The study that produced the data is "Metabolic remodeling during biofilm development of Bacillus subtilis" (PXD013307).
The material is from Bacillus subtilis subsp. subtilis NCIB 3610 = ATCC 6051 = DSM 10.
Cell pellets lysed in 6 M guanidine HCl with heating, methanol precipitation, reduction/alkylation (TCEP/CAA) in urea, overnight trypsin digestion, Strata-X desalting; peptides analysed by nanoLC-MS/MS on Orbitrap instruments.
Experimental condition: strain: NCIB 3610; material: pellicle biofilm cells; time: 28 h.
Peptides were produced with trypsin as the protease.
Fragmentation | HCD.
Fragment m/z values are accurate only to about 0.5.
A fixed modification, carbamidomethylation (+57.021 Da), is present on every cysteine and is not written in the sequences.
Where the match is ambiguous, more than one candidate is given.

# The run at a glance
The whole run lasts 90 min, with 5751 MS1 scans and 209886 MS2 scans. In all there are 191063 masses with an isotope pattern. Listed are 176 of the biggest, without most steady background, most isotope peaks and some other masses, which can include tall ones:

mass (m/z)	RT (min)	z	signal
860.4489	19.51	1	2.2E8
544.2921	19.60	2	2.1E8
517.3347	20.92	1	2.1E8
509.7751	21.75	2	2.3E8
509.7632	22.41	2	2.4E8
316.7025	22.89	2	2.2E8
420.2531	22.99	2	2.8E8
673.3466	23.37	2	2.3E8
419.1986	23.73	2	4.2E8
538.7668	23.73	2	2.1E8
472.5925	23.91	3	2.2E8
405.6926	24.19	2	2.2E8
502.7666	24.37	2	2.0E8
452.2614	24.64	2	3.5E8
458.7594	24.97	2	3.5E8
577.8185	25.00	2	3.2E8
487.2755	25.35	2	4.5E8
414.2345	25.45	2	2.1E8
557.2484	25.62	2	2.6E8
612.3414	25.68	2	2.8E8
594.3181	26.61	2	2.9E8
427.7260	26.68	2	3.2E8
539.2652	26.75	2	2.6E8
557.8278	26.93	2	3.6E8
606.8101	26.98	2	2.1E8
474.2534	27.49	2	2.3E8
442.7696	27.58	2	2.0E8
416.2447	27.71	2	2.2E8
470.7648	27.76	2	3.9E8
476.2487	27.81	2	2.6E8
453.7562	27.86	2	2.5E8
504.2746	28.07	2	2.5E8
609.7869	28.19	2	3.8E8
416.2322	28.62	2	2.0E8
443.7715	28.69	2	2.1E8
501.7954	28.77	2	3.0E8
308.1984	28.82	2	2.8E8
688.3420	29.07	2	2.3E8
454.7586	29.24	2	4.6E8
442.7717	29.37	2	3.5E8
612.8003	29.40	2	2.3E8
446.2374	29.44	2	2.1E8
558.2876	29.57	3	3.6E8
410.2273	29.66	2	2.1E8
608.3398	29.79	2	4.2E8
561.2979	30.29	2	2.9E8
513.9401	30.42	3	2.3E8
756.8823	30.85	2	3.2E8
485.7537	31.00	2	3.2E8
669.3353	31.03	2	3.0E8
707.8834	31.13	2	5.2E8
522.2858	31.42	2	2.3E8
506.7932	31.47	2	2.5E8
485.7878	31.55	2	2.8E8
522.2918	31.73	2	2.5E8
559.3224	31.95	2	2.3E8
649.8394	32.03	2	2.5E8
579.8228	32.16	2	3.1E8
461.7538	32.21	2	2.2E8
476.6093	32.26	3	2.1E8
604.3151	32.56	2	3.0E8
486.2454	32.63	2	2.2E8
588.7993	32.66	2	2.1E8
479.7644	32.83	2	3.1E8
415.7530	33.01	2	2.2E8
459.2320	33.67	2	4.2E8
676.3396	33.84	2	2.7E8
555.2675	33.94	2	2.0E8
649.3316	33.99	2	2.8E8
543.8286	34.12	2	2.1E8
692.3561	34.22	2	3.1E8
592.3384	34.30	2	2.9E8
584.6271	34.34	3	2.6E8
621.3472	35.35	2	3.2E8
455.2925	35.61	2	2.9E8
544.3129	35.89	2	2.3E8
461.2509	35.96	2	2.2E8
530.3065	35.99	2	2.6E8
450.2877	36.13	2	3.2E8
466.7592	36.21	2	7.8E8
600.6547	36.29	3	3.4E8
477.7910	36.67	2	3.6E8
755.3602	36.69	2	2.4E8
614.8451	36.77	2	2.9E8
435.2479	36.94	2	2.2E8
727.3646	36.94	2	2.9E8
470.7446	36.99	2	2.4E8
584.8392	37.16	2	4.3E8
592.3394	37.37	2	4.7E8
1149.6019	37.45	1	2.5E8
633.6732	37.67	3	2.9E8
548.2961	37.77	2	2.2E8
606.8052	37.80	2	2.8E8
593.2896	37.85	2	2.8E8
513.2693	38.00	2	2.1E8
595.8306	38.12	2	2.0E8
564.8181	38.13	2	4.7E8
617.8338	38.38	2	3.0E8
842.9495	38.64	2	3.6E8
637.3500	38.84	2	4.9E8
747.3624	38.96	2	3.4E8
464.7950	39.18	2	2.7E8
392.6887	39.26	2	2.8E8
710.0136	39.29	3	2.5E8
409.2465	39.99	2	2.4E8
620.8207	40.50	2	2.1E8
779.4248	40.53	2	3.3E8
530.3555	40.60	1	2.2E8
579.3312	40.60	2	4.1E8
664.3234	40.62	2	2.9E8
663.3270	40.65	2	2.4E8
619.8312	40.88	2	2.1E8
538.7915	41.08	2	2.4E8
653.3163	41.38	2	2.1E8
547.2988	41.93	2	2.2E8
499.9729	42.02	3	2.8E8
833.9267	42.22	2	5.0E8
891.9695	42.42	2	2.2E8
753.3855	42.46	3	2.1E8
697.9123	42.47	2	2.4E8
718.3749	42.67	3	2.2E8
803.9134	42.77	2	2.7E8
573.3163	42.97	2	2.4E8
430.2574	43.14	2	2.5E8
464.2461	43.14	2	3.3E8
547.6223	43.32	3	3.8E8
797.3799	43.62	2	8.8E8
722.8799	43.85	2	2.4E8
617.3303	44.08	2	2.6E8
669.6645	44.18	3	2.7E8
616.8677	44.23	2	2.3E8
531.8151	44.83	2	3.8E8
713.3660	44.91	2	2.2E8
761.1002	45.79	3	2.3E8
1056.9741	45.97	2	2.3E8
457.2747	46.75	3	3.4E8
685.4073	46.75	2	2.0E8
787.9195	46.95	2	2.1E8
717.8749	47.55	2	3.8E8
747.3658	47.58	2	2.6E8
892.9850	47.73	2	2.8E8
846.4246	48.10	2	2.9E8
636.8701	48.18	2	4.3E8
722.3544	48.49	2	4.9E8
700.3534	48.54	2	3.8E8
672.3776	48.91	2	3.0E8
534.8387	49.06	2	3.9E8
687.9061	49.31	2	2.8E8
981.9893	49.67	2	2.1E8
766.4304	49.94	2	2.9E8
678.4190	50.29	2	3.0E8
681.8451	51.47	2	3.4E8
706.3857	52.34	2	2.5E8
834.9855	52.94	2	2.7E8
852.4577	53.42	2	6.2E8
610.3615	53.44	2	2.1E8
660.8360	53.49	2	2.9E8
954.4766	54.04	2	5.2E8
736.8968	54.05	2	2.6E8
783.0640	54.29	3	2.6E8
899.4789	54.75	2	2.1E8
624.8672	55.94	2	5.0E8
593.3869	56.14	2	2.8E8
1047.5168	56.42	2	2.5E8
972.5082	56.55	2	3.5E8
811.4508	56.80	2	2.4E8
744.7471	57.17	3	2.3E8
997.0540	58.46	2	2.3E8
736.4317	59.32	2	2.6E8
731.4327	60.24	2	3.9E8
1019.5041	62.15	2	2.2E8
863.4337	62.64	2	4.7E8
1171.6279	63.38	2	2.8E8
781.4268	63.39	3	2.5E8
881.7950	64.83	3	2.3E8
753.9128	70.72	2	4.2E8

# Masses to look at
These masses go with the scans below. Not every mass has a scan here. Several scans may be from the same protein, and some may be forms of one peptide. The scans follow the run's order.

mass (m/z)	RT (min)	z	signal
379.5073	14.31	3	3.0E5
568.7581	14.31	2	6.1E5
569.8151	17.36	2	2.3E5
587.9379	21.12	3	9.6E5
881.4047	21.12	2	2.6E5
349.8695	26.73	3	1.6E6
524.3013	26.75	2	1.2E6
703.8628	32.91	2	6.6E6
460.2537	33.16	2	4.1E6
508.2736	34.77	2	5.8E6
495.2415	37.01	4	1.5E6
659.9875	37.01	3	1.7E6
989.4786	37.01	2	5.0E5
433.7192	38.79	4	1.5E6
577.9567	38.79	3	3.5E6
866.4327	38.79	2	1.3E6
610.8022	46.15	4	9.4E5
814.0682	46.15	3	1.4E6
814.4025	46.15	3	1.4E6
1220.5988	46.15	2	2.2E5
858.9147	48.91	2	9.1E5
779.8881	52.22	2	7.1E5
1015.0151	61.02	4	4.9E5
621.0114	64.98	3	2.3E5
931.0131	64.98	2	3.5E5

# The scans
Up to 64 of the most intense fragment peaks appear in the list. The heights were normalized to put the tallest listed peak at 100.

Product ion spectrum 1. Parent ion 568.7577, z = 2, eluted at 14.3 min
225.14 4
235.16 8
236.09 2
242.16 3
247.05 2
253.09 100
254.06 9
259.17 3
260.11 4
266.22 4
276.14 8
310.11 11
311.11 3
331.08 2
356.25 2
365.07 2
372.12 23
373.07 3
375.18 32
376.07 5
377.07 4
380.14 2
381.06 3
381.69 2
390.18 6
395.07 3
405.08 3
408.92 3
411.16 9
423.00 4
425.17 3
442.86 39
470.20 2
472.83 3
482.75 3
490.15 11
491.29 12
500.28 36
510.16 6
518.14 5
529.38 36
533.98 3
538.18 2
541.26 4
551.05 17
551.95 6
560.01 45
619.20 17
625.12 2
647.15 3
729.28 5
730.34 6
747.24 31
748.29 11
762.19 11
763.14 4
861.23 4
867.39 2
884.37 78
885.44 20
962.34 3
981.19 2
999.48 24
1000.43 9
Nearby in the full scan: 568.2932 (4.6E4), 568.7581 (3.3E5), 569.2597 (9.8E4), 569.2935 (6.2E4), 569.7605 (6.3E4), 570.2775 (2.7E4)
Candidates:
1. HDHQEDVTR (high)
Source protein: Uncharacterized protein YfjC (yfjC, O31556)
Assigned peaks:
b2 253.09
y7 884.37
prec-H2O 2+ 560.01
y7 2+ 442.86
y8 2+ 500.28
y3 375.18
y6 747.24
y8 999.48
b3-H2O 372.12
y7 isotope 885.44
y5 619.20
y8-H2O 2+ 491.29
b6 762.19
y5 2+ 310.11
y4 490.15
y6 isotope 748.29
y8 isotope 1000.43
b2-H2O 235.16
y2 276.14
b3 390.18
y6-NH3 730.34
y6-H2O 729.28
y3 isotope 376.07
b4 518.14
b7 861.23
b6 isotope 763.14
a2 225.14
b3-H2O isotope 373.07
b8 962.34
y2-NH3 259.17
b5 647.15
y7-NH3 867.39

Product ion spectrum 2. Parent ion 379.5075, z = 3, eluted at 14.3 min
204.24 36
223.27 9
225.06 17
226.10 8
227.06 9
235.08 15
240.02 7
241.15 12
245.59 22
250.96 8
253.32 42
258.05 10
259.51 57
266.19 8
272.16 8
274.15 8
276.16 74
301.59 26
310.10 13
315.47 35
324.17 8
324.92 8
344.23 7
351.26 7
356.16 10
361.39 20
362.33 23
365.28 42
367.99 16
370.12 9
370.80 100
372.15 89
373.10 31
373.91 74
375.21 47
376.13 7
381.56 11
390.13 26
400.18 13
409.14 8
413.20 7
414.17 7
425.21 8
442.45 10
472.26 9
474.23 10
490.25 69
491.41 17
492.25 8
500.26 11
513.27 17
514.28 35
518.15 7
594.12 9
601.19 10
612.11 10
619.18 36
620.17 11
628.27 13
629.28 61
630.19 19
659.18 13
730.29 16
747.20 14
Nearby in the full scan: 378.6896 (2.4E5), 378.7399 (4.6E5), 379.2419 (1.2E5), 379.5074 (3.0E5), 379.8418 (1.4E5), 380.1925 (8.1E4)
Same neutral mass as scan 1, in a different charge state and at about the same time. Recurring here: that scan's b3, b4, y2, y3, y4, y5, y5 2+ and y8 2+.
Candidates:
1. HDHQEDVTR (high)
Source protein: Uncharacterized protein YfjC (yfjC, O31556)
Assigned peaks:
b3-H2O 372.15
y2 276.16
y4 490.25
b4 2+ 259.51
y3 375.21
y5 619.18
b3-H2O isotope 373.10
b3 390.13
y4 2+ 245.59
a2 225.06
y4 isotope 491.41
b2-H2O 235.08
y5 2+ 310.10
b6 2+ 381.56
y5 isotope 620.17
y8 2+ 500.26
b5 2+ 324.17
b4 518.15
y3 isotope 376.13

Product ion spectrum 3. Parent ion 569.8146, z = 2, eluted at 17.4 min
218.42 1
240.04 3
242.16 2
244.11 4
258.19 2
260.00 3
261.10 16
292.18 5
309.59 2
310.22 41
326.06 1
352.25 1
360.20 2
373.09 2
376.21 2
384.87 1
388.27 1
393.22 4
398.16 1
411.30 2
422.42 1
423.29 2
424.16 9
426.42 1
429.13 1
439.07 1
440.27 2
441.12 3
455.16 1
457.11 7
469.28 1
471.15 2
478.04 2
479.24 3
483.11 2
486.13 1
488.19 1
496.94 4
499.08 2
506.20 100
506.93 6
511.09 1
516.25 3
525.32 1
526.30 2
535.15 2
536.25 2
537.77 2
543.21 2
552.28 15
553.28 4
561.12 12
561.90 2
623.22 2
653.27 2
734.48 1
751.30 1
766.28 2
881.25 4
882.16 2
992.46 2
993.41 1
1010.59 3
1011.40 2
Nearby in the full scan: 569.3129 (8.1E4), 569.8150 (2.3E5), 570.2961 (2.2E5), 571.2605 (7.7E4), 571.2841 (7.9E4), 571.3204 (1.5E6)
Candidates:
1. KEDLHQQLK (high)
Source protein: Uncharacterized protein YdbA (ydbA, P96596)
Assigned peaks:
y8 2+ 506.20
y7 881.25
y7 2+ 441.12
b2-H2O 240.04
y4 516.25
y8 1010.59
y2 260.00
b5 623.22
y6 766.28
y7 isotope 882.16
y8 isotope 1011.40

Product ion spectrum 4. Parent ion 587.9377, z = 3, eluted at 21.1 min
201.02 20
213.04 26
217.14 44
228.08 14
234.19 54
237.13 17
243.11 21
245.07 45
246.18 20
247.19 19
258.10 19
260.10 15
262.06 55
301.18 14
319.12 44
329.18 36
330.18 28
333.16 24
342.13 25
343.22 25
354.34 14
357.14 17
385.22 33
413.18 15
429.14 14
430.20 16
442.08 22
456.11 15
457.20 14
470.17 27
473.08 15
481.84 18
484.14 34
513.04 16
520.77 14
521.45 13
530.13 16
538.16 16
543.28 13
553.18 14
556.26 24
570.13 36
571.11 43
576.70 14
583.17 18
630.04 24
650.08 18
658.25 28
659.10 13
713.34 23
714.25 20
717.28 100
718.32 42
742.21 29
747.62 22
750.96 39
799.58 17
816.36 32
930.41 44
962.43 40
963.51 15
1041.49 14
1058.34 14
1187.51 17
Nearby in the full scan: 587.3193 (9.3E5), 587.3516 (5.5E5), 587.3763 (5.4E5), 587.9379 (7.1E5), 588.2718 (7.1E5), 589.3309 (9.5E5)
Candidates:
1. FNGQGAEQNVSCHVSK (high)
Source protein: Uncharacterized protein YfjC (yfjC, O31556)
Assigned peaks:
y6 717.28
b2 262.06
y2 234.19
b2-NH3 245.07
b3 319.12
y8 930.41
y6 isotope 718.32
y14 2+ 750.96
y7 816.36
y12 2+ 658.25
y4 470.17
y11 2+ 630.04
y3 333.16
y10 1187.51
b3-H2O 301.18
b4-H2O 429.14
y9 1058.34

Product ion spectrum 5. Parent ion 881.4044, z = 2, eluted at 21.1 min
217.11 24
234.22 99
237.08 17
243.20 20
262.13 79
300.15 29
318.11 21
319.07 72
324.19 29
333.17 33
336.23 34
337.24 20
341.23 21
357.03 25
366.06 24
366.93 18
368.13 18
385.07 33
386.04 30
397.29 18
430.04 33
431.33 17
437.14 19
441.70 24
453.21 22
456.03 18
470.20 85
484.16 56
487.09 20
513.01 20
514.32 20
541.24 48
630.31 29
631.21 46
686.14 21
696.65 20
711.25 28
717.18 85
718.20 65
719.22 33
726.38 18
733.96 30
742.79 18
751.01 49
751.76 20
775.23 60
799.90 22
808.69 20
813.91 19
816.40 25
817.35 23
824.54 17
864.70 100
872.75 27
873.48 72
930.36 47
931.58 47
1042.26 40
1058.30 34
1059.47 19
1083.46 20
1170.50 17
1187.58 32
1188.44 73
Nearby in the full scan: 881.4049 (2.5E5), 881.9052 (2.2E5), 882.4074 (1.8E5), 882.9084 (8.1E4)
Same neutral mass as scan 4, at another charge and at about the same time. The peaks in common include scan 4's y3, y4, y6, y7, y8, y9, y10 and y14 2+.
Candidates:
1. FNGQGAEQNVSCHVSK (high)
Source protein: Uncharacterized protein YfjC (yfjC, O31556)
Assigned peaks:
y2 234.22
y6 717.18
y4 470.20
b2 262.13
b3 319.07
y14 2+ 751.01
y8 930.36
y9 1058.30
b4-NH3 430.04
y3 333.17
y10 1187.58
y5 630.31
y7 816.40
y2-NH3 217.11
y4-NH3 453.21
b7-H2O 686.14
b5-NH3 487.09
y9 isotope 1059.47
y10-NH3 1170.50

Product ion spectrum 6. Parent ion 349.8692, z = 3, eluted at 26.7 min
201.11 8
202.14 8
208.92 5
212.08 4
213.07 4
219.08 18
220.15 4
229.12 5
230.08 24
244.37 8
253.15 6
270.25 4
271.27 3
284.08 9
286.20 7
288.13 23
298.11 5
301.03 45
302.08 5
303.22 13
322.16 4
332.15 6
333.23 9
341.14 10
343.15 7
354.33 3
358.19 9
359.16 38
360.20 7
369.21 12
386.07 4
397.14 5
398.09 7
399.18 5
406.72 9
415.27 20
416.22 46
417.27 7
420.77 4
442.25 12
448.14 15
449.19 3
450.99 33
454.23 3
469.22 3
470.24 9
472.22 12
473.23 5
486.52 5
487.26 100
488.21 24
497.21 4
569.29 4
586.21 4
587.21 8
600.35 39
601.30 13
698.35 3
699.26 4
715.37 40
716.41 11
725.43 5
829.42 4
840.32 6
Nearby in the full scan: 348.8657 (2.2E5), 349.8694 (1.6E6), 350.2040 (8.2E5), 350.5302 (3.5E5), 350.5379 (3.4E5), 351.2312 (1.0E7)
Candidates:
1. FANDLALRK (high)
Source protein: Uncharacterized protein YfjC (yfjC, O31556)
Assigned peaks:
y4 487.26
y3 416.22
y5 2+ or y8 3+ 301.03
y6 715.37
y5 600.35
y8 2+ 450.99
y4 isotope 488.21
y7 2+ 415.27
b2 219.08
b4 448.14
y2 303.22
y5 isotope 601.30
y6 isotope 716.41
y6 2+ 358.19
b3 333.23
y7-NH3 2+ or y7-H2O 2+ 406.72
y4-NH3 470.24
y4 2+ 244.37
y3 isotope 417.27
y7 829.42
b4 isotope 449.19

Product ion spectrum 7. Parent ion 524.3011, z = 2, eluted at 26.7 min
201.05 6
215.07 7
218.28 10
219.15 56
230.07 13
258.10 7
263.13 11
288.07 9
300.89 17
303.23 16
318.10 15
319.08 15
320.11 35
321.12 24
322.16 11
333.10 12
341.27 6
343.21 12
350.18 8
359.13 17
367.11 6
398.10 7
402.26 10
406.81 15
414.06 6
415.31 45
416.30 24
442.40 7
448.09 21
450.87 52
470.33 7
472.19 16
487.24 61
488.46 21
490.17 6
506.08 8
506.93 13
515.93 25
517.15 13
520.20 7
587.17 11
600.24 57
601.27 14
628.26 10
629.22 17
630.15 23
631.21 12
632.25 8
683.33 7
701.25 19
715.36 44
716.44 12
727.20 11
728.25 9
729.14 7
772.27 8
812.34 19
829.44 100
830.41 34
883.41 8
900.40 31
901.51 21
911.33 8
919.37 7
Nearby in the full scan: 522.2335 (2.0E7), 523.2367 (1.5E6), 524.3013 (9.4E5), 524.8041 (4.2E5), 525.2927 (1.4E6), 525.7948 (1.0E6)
The same neutral mass as scan 6, in a different charge state and at about the same time. Recurring here: scan 6's b4, y2, y4, y5, y6, y7, y7 2+ and y8 2+.
Candidates:
1. FANDLALRK (high)
Source protein: Uncharacterized protein YfjC (yfjC, O31556)
Assigned peaks:
y7 829.44
y4 487.24
y5 600.24
b2 219.15
y8 2+ 450.87
y7 2+ 415.31
y6 715.36
y7 isotope 830.41
y8 900.40
b4 448.09
y5 2+ 300.89
y2 303.23
y5 isotope 601.27
y6 isotope 716.44
b3 333.10
b7-H2O 727.20
b8-H2O or y8-NH3 883.41
y3-H2O 398.10
y4-NH3 470.33
b2-H2O 201.05

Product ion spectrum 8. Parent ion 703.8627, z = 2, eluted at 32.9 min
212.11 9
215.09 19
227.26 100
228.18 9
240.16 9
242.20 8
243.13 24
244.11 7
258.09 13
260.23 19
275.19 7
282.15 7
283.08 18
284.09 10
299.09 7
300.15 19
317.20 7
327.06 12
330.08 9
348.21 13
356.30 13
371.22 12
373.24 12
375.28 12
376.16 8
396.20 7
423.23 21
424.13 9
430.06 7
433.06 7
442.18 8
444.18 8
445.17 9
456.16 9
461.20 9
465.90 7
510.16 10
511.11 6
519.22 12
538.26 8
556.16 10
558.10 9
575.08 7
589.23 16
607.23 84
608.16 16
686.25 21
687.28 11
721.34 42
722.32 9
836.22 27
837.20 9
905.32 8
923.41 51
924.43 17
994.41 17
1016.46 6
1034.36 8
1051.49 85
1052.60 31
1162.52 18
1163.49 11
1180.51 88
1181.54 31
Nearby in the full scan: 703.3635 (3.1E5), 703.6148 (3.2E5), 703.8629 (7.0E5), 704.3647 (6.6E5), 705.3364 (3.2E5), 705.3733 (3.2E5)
Candidates:
1. LLEGASDNPSYLK (high)
Source protein: Uncharacterized protein YfjC (yfjC, O31556)
Assigned peaks:
b2 227.26
y11 1180.51
y10 1051.49
y5 607.23
y8 923.41
y6 721.34
y10 isotope 1052.60
y11 isotope 1181.54
y2-NH3 243.13
b7 686.25
y3 423.23
y2 260.23
y11-H2O 1162.52
y8 isotope 924.43
y9 994.41
y5 isotope 608.16
b3 356.30
b7 isotope 687.28
y4 510.16
y6 isotope 722.32
a5 456.16
y2-H2O 242.20
b4-NH3 396.20

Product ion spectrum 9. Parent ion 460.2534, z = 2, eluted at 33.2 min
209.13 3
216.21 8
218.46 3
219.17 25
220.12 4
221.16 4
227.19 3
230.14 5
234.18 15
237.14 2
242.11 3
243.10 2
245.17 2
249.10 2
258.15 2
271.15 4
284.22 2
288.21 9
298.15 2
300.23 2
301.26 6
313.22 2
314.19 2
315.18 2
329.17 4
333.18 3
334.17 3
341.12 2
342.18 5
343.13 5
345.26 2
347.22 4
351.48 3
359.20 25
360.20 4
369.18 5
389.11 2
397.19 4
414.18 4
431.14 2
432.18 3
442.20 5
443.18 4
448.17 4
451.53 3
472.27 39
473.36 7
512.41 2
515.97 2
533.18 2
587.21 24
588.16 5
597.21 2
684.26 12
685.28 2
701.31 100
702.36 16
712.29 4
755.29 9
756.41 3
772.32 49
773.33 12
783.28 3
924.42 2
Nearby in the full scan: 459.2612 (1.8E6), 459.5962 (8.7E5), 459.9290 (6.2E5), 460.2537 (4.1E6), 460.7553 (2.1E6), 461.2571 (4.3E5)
Against scan 6, the neutral mass is about 128.09 Da lighter. Recurring here: scan 6's b2, b3 and b4. Shifted by that mass: that scan's y3 to 288.21 (y2 here), y4 to 359.20 (y3 here), y5 to 472.27 (y4 here), y6 to 587.21 (y5 here), y7 to 701.31 (y6 here).
Candidates:
1. FANDLALR (high)
Source protein: Uncharacterized protein YfjC (yfjC, O31556)
Assigned peaks:
y6 701.31
y7 772.32
y4 472.27
b2 219.17
y3 359.20
y5 587.21
y6 isotope 702.36
y7 isotope 773.33
y6-NH3 684.26
y7-NH3 755.29
y2 288.21
y4 isotope 473.36
y5 isotope 588.16
y2-NH3 271.15
y3 isotope 360.20
b4 448.17
b3 333.18
y7-NH3 isotope 756.41
y6-NH3 isotope 685.28
a5 533.18
b4-NH3 431.14

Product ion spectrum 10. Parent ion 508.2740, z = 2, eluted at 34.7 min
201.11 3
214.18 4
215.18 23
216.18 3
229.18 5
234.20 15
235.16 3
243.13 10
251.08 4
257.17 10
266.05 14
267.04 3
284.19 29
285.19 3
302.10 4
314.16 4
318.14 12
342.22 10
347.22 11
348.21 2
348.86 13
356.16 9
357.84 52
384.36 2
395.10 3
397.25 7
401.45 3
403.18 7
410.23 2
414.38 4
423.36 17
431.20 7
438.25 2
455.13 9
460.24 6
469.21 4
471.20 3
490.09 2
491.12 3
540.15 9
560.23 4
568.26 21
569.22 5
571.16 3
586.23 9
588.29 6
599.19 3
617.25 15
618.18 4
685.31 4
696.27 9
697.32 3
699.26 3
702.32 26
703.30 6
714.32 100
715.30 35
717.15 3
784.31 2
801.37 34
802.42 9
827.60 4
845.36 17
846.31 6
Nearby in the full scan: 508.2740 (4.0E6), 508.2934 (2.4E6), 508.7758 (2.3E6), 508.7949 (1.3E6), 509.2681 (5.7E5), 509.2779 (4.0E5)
Candidates:
1. DVVNQIISQ (high)
Source protein: a variant or close relative of Uncharacterized protein YfjC (yfjC, O31556)
Assigned peaks:
y7 801.37
y6 702.32
b2 215.18
y2 234.20
y3 347.22
y7 isotope 802.42
y6 isotope 703.30
y4 460.24
y5 588.29
b3 314.16
b4-H2O 410.23

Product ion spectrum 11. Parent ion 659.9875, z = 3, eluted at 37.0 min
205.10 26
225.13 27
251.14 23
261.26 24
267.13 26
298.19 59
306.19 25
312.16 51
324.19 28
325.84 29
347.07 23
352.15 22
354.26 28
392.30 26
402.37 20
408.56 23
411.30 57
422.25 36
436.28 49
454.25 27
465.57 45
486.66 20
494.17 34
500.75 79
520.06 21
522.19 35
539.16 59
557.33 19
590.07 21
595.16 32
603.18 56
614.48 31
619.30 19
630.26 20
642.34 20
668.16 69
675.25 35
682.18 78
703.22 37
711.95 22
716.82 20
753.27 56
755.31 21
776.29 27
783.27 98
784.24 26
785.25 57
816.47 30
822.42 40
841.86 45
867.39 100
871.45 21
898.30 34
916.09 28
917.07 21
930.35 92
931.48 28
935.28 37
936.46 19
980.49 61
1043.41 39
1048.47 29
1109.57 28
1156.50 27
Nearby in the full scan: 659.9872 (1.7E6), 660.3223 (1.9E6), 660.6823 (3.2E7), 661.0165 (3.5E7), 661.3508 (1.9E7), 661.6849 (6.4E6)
Candidates:
1. FGTYSHELLFDEQVHR (high)
Source protein: Uncharacterized protein YfjC (yfjC, O31556)
Assigned peaks:
y6 783.27
y7 930.35
y5 668.16
y4 539.16
y3 411.30
y2 312.16
b7 822.42
y8 1043.41
b8 935.28
y8 2+ 522.19
b9 1048.47
y7 isotope 931.48
y15 2+ 916.09
y9 1156.50
b2 205.10
y6 2+ 392.30
b3 306.19
b6 2+ 347.07
y11 2+ 711.95
y12 2+ 755.31
b8 isotope 936.46

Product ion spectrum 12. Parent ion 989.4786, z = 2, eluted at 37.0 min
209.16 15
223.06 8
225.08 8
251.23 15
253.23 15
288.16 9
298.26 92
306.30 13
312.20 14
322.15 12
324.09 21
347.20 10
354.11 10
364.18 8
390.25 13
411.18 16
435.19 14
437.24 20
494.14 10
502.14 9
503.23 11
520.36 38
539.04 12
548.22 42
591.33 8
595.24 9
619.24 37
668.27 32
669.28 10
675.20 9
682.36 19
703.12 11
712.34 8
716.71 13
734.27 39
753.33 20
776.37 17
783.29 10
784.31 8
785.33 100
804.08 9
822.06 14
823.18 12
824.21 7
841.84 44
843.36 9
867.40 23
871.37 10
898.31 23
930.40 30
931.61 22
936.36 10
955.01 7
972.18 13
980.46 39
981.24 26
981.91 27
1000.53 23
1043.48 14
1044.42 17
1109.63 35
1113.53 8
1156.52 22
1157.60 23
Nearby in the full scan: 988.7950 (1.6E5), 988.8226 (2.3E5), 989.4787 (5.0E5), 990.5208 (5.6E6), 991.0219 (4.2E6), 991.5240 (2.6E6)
The same neutral mass as scan 11, in a different charge state and at about the same time. The peaks in common include scan 11's b3, y2, y3, y5, y6, y7, y8 and y9.
Candidates:
1. FGTYSHELLFDEQVHR (high)
Source protein: Uncharacterized protein YfjC (yfjC, O31556)
Assigned peaks:
prec-H2O 2+ 980.46
y5 668.27
y7 930.40
y9 1156.52
y3 411.18
y8 1043.48
y2 312.20
b3 306.30
y6 783.29
y5 isotope 669.28
b6-H2O 675.20
b3-H2O 288.16

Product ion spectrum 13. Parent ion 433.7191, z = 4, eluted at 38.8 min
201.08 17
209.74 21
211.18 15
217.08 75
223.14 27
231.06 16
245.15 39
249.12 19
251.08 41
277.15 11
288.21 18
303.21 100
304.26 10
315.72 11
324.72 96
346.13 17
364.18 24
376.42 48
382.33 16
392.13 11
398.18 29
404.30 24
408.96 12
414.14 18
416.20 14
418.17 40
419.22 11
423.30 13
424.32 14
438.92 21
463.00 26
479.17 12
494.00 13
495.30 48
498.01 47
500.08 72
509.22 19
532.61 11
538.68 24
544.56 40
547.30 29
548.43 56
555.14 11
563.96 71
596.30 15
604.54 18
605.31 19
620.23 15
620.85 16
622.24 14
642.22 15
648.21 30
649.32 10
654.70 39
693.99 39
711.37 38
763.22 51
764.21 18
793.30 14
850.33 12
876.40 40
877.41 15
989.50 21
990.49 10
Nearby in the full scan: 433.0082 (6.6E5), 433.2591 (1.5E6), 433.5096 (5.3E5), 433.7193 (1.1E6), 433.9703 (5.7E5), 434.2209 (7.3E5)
Candidates:
1. TDEFLHIIDTEDKR (high)
Source protein: Uncharacterized protein YfjC (yfjC, O31556)
Assigned peaks:
y2 303.21
b2 217.08
y9 2+ 563.96
y6 763.22
y8 2+ 495.30
y9 3+ 376.42
y13 3+ 544.56
y3 418.17
y7 876.40
y11 2+ 693.99
y5 648.21
y4 547.30
y8 989.50
y7 2+ 438.92
y3 2+ 209.74
y6 isotope 764.21
b3 346.13
y6 2+ 382.33
y7 isotope 877.41
y10 2+ 620.23
y3 isotope 419.22
y5 isotope 649.32
y8 isotope 990.49

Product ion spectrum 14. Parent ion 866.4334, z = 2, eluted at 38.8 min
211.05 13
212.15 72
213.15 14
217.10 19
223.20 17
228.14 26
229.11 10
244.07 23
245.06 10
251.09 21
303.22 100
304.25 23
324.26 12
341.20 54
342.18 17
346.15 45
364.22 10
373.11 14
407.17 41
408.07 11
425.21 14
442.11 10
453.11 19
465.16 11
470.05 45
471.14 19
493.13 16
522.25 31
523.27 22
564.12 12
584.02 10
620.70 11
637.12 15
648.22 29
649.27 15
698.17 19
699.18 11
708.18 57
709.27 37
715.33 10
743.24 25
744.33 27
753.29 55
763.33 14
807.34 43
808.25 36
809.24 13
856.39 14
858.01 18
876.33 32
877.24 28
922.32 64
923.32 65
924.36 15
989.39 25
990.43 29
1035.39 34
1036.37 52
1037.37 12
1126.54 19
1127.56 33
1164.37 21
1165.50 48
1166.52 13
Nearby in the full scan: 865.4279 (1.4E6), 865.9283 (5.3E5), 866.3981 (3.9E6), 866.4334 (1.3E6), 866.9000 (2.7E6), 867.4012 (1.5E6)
Same neutral mass as scan 13, at another charge and at about the same time. Shared peaks include that scan's b2, b3, y2, y5, y6, y7 and y8.
Candidates:
1. TDEFLHIIDTEDKR (high)
Source protein: Uncharacterized protein YfjC (yfjC, O31556)
Assigned peaks:
y2 303.22
b3 346.15
y7 876.33
y5 648.22
b6 743.24
y8 989.39
b2 217.10
y9 1126.54
b4 493.13
y5 isotope 649.27
y6 763.33
b7 856.39
a4 465.16
a6 or b12 2+ 715.33

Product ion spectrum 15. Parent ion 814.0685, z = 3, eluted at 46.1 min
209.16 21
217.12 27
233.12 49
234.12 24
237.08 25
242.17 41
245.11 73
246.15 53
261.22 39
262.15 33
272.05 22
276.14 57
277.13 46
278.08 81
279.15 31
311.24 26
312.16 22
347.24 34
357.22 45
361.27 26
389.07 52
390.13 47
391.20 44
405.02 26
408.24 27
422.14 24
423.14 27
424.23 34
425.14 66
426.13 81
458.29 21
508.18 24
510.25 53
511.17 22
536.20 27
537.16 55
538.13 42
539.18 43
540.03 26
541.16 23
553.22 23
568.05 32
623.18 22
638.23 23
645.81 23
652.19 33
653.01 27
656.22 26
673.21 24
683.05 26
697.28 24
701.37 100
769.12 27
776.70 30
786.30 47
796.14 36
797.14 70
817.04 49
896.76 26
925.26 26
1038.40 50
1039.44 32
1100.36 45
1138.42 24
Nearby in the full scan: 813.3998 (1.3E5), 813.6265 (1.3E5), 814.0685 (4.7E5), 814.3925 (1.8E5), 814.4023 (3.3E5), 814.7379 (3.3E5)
Candidates:
1. LKDEYCPFIHVLNDADYTVK (high)
Source protein: Uncharacterized protein YfjC (yfjC, O31556)
Assigned peaks:
y2 246.15
y4 510.25
y9 1038.40
b3 357.22
y18 2+ 1100.36
b2 242.17
y3 347.24
b10 2+ 652.19
y9 isotope 1039.44
y8 925.26
y15 2+ 896.76
y11 2+ or b16-H2O 3+ 638.23
y4 isotope 511.17

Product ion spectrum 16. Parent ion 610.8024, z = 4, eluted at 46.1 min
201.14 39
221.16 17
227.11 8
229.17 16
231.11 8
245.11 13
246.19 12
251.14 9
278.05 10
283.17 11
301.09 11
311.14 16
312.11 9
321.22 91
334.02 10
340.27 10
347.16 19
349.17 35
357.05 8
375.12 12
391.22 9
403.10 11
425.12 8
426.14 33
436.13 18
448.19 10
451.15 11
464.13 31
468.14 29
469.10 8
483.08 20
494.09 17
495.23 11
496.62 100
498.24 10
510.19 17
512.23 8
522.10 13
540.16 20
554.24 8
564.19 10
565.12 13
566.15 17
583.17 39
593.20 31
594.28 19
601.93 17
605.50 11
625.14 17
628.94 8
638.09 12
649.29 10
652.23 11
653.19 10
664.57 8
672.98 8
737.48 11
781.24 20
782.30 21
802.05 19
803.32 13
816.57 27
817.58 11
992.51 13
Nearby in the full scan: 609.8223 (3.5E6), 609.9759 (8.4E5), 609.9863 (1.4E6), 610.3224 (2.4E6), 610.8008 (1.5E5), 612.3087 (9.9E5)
The same neutral mass as scan 15, at another charge and at about the same time. Shared peaks include that scan's b3, y3 and y4.
Candidates:
1. LKDEYCPFIHVLNDADYTVK (high)
Source protein: Uncharacterized protein YfjC (yfjC, O31556)
Assigned peaks:
y14 2+ 816.57
y3 347.16
y4 510.19
y5 625.14
y11 2+ 638.09
b5 649.29
b3 357.05

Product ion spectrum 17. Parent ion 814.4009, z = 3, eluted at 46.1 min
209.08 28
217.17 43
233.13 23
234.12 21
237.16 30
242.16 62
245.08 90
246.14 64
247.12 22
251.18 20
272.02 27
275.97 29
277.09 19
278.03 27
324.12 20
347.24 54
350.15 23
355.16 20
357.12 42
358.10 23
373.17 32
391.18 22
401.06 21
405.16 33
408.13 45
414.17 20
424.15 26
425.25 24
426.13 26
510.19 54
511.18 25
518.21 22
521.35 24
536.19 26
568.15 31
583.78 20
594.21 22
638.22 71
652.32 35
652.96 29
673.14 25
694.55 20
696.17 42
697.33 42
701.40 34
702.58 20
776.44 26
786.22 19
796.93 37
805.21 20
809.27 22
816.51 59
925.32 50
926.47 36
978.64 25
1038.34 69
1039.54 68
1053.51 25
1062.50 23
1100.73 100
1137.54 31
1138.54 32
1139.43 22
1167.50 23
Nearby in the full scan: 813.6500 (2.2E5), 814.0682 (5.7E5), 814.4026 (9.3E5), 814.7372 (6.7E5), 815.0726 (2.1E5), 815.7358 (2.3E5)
Candidates:
1. LKDEYCPFIHVLNDADYTVK as its M+1 isotope (low)
2. LKDEYCPFIHVLN(deam)DADYTVK (very low)
Source protein: Uncharacterized protein YfjC (yfjC, O31556)
Assigned peaks under the best match:
y11 2+ 638.22
y9 1038.34
y2 246.14
b2 242.16
y14 2+ 816.51
y3 347.24
y4 510.19
y8 925.32
y6 696.17
b3 357.12
y8 isotope 926.47
b10 2+ or y16 3+ 652.32
b6 2+ 405.16
y10 1137.54
y19 3+ 776.44
b8 1053.51
y4 isotope 511.18
b6 809.27
y12 2+ 694.55
b9 2+ 583.78

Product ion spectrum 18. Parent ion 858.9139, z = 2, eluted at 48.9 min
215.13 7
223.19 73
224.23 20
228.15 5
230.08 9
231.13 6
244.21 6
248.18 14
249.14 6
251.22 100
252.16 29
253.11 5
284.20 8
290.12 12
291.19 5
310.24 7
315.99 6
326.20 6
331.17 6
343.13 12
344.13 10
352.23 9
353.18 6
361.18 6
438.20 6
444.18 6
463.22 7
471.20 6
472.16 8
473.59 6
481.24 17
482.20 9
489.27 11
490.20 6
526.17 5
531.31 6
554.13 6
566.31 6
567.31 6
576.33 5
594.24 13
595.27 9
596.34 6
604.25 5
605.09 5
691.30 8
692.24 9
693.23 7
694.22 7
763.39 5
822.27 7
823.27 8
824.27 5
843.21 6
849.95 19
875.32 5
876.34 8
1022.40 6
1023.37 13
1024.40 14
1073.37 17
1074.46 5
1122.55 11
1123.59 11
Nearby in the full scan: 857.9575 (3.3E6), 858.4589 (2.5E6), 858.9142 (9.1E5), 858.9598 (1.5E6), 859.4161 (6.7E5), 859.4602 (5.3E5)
Candidates:
1. STLNDITETGMMLYK (fairly high)
Source protein: Uncharacterized protein YdbA (ydbA, P96596)
Assigned peaks:
prec-H2O 2+ 849.95
y9 1073.37
y10 2+ 594.24
b3-H2O 284.20
y2 310.24
b5 531.31
y4 554.13
y9 isotope 1074.46

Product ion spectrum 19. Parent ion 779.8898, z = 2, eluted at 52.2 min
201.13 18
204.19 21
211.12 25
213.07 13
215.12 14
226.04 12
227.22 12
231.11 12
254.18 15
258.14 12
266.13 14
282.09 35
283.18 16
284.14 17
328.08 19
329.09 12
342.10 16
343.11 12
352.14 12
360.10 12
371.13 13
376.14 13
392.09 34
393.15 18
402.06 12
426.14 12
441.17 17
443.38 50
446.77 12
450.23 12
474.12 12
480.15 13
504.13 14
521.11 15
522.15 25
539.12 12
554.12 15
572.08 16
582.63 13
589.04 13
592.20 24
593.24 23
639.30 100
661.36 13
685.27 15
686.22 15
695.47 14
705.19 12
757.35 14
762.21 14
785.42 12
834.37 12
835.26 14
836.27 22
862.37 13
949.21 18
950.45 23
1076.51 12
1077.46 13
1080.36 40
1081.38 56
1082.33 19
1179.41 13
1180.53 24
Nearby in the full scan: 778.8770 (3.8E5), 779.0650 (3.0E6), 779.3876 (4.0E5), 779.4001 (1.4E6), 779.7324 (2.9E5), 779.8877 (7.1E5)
Candidates:
1. APLPVMDEIAEGMGK as its M+1 isotope (high)
Source protein: Uncharacterized protein YdbA (ydbA, P96596)
Assigned peaks:
y10 1080.36
b3 282.09
y4 392.09
y6 592.20
y2 204.19
y9 949.21
y5 521.11
a3 254.18
b8-H2O 835.26
y13 2+ 695.47
y5-NH3 504.13
y11 1179.41
y7 705.19
a5 450.23
y8 834.37

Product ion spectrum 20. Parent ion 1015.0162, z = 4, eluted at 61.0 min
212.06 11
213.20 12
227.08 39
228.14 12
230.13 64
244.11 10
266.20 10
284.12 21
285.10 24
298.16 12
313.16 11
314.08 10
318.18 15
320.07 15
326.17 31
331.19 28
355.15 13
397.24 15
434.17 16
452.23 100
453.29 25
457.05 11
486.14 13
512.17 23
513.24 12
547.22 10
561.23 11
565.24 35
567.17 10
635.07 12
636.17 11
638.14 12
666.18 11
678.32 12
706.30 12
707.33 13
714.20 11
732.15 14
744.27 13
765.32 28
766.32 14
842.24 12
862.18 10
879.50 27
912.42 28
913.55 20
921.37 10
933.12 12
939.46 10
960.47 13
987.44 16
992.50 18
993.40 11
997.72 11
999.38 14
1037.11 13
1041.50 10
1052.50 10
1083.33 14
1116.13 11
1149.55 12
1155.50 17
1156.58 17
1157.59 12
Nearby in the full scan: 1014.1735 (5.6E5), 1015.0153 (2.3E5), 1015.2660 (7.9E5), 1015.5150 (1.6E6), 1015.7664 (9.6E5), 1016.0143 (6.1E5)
Candidates:
1. DNTPEVADMAFVLPGAHHTWLVTGITQNEFSILPAHK (fairly high)
Source protein: Uncharacterized protein YfjC (yfjC, O31556)
Assigned peaks:
y4 452.23
b2 230.13
y4 2+ 227.08
y5 565.24
y7 765.32
y8 912.42
y4 isotope 453.29
y2 284.12
y8 isotope 913.55
y10 1155.50
y4-H2O 434.17
y7 isotope 766.32
y3 355.15
b8 842.24
y6 678.32
y9 1041.50

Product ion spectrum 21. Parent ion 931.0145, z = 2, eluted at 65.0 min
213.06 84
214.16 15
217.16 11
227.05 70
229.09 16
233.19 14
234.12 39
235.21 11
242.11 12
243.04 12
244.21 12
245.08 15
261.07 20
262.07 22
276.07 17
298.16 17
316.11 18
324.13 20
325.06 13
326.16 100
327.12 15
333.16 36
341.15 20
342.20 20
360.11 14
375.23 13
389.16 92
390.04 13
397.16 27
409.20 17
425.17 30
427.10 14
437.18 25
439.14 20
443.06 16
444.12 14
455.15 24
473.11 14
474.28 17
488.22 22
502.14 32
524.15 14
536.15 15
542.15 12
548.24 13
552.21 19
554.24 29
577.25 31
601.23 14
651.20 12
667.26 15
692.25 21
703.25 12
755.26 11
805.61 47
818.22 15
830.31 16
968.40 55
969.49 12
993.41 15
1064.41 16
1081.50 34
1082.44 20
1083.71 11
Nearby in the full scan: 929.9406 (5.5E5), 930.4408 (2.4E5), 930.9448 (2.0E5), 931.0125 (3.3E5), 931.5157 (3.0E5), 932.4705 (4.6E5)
Candidates:
1. LFQIVPVAGMVFGAAANR (fairly high)
Source protein: Uncharacterized protein YdbA (ydbA, P96596)
Assigned peaks:
b3 389.16
y8 805.61
y5 or b4 502.14
y3-H2O 342.20
b2 261.07
a4 474.28
y11 1064.41
y10 993.41
b5 601.23
y3 360.11
a2 233.19
b3 isotope 390.04
y6-NH3 542.15
b2-H2O 243.04

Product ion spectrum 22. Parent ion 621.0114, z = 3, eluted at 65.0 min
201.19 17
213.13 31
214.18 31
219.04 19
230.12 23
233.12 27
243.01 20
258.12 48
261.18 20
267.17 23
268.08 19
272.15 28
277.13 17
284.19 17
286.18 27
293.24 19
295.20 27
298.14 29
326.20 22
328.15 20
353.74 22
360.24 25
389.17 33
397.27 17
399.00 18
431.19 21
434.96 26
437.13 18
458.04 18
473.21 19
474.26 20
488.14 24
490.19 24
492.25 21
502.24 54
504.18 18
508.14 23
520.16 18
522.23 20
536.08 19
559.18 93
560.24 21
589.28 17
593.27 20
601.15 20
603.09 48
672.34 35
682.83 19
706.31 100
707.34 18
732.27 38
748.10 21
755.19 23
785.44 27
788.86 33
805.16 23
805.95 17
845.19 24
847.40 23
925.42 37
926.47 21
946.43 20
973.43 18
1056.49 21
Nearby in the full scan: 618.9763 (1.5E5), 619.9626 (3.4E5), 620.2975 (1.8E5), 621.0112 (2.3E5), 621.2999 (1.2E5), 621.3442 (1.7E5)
The same neutral mass as scan 21, in a different charge state and at about the same time. The peaks in common include that scan's b2, b3 and y3.
Candidates:
1. LFQIVPVAGMVFGAAANR (high)
Source protein: Uncharacterized protein YdbA (ydbA, P96596)
Assigned peaks:
y7 706.31
y6 559.18
y5 or b4 502.24
b9 925.42
b3 389.17
a2 233.12
y3 360.24
y7 2+ 353.74
b10 1056.49
y6 isotope 560.24
y4 431.19
b9 isotope 926.47
b2 261.18
a4 474.26
y7 isotope 707.34

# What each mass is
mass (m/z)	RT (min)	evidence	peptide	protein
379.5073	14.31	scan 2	HDHQEDVTR	yfjC
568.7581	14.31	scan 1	HDHQEDVTR	yfjC
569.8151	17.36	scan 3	KEDLHQQLK	ydbA
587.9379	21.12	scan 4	FNGQGAEQNVSCHVSK	yfjC
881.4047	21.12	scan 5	FNGQGAEQNVSCHVSK	yfjC
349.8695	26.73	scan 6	FANDLALRK	yfjC
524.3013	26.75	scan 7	FANDLALRK	yfjC
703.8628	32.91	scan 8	LLEGASDNPSYLK	yfjC
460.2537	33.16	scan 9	FANDLALR	yfjC
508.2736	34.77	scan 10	DVVNQIISQ	a variant or close relative of yfjC
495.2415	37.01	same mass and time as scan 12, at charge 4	FGTYSHELLFDEQVHR	yfjC
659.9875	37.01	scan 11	FGTYSHELLFDEQVHR	yfjC
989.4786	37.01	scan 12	FGTYSHELLFDEQVHR	yfjC
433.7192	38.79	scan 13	TDEFLHIIDTEDKR	yfjC
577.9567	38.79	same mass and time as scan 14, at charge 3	TDEFLHIIDTEDKR	yfjC
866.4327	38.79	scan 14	TDEFLHIIDTEDKR	yfjC
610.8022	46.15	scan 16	LKDEYCPFIHVLNDADYTVK	yfjC
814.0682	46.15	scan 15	LKDEYCPFIHVLNDADYTVK	yfjC
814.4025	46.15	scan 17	LKDEYCPFIHVLNDADYTVK as its M+1 isotope (uncertain)	yfjC
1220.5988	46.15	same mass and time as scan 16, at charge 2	LKDEYCPFIHVLNDADYTVK	yfjC
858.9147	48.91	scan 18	STLNDITETGMMLYK	ydbA
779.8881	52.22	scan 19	APLPVMDEIAEGMGK as its M+1 isotope	ydbA
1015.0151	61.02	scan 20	DNTPEVADMAFVLPGAHHTWLVTGITQNEFSILPAHK	yfjC
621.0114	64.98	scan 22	LFQIVPVAGMVFGAAANR	ydbA
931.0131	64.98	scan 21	LFQIVPVAGMVFGAAANR	ydbA

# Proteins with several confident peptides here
- Scans 1, 2, 4, 5, 6, 7, 8, 9, 10, 11, 12, 13, 14, 15, 16, 17 and 20: 10 peptides of Uncharacterized protein YfjC (yfjC, O31556) or of its close relatives.
- Scans 3, 18, 19, 21 and 22: 4 peptides of Uncharacterized protein YdbA (ydbA, P96596). These scans cover residues 6-14, 98-112 and 224-256 of its 272 residues.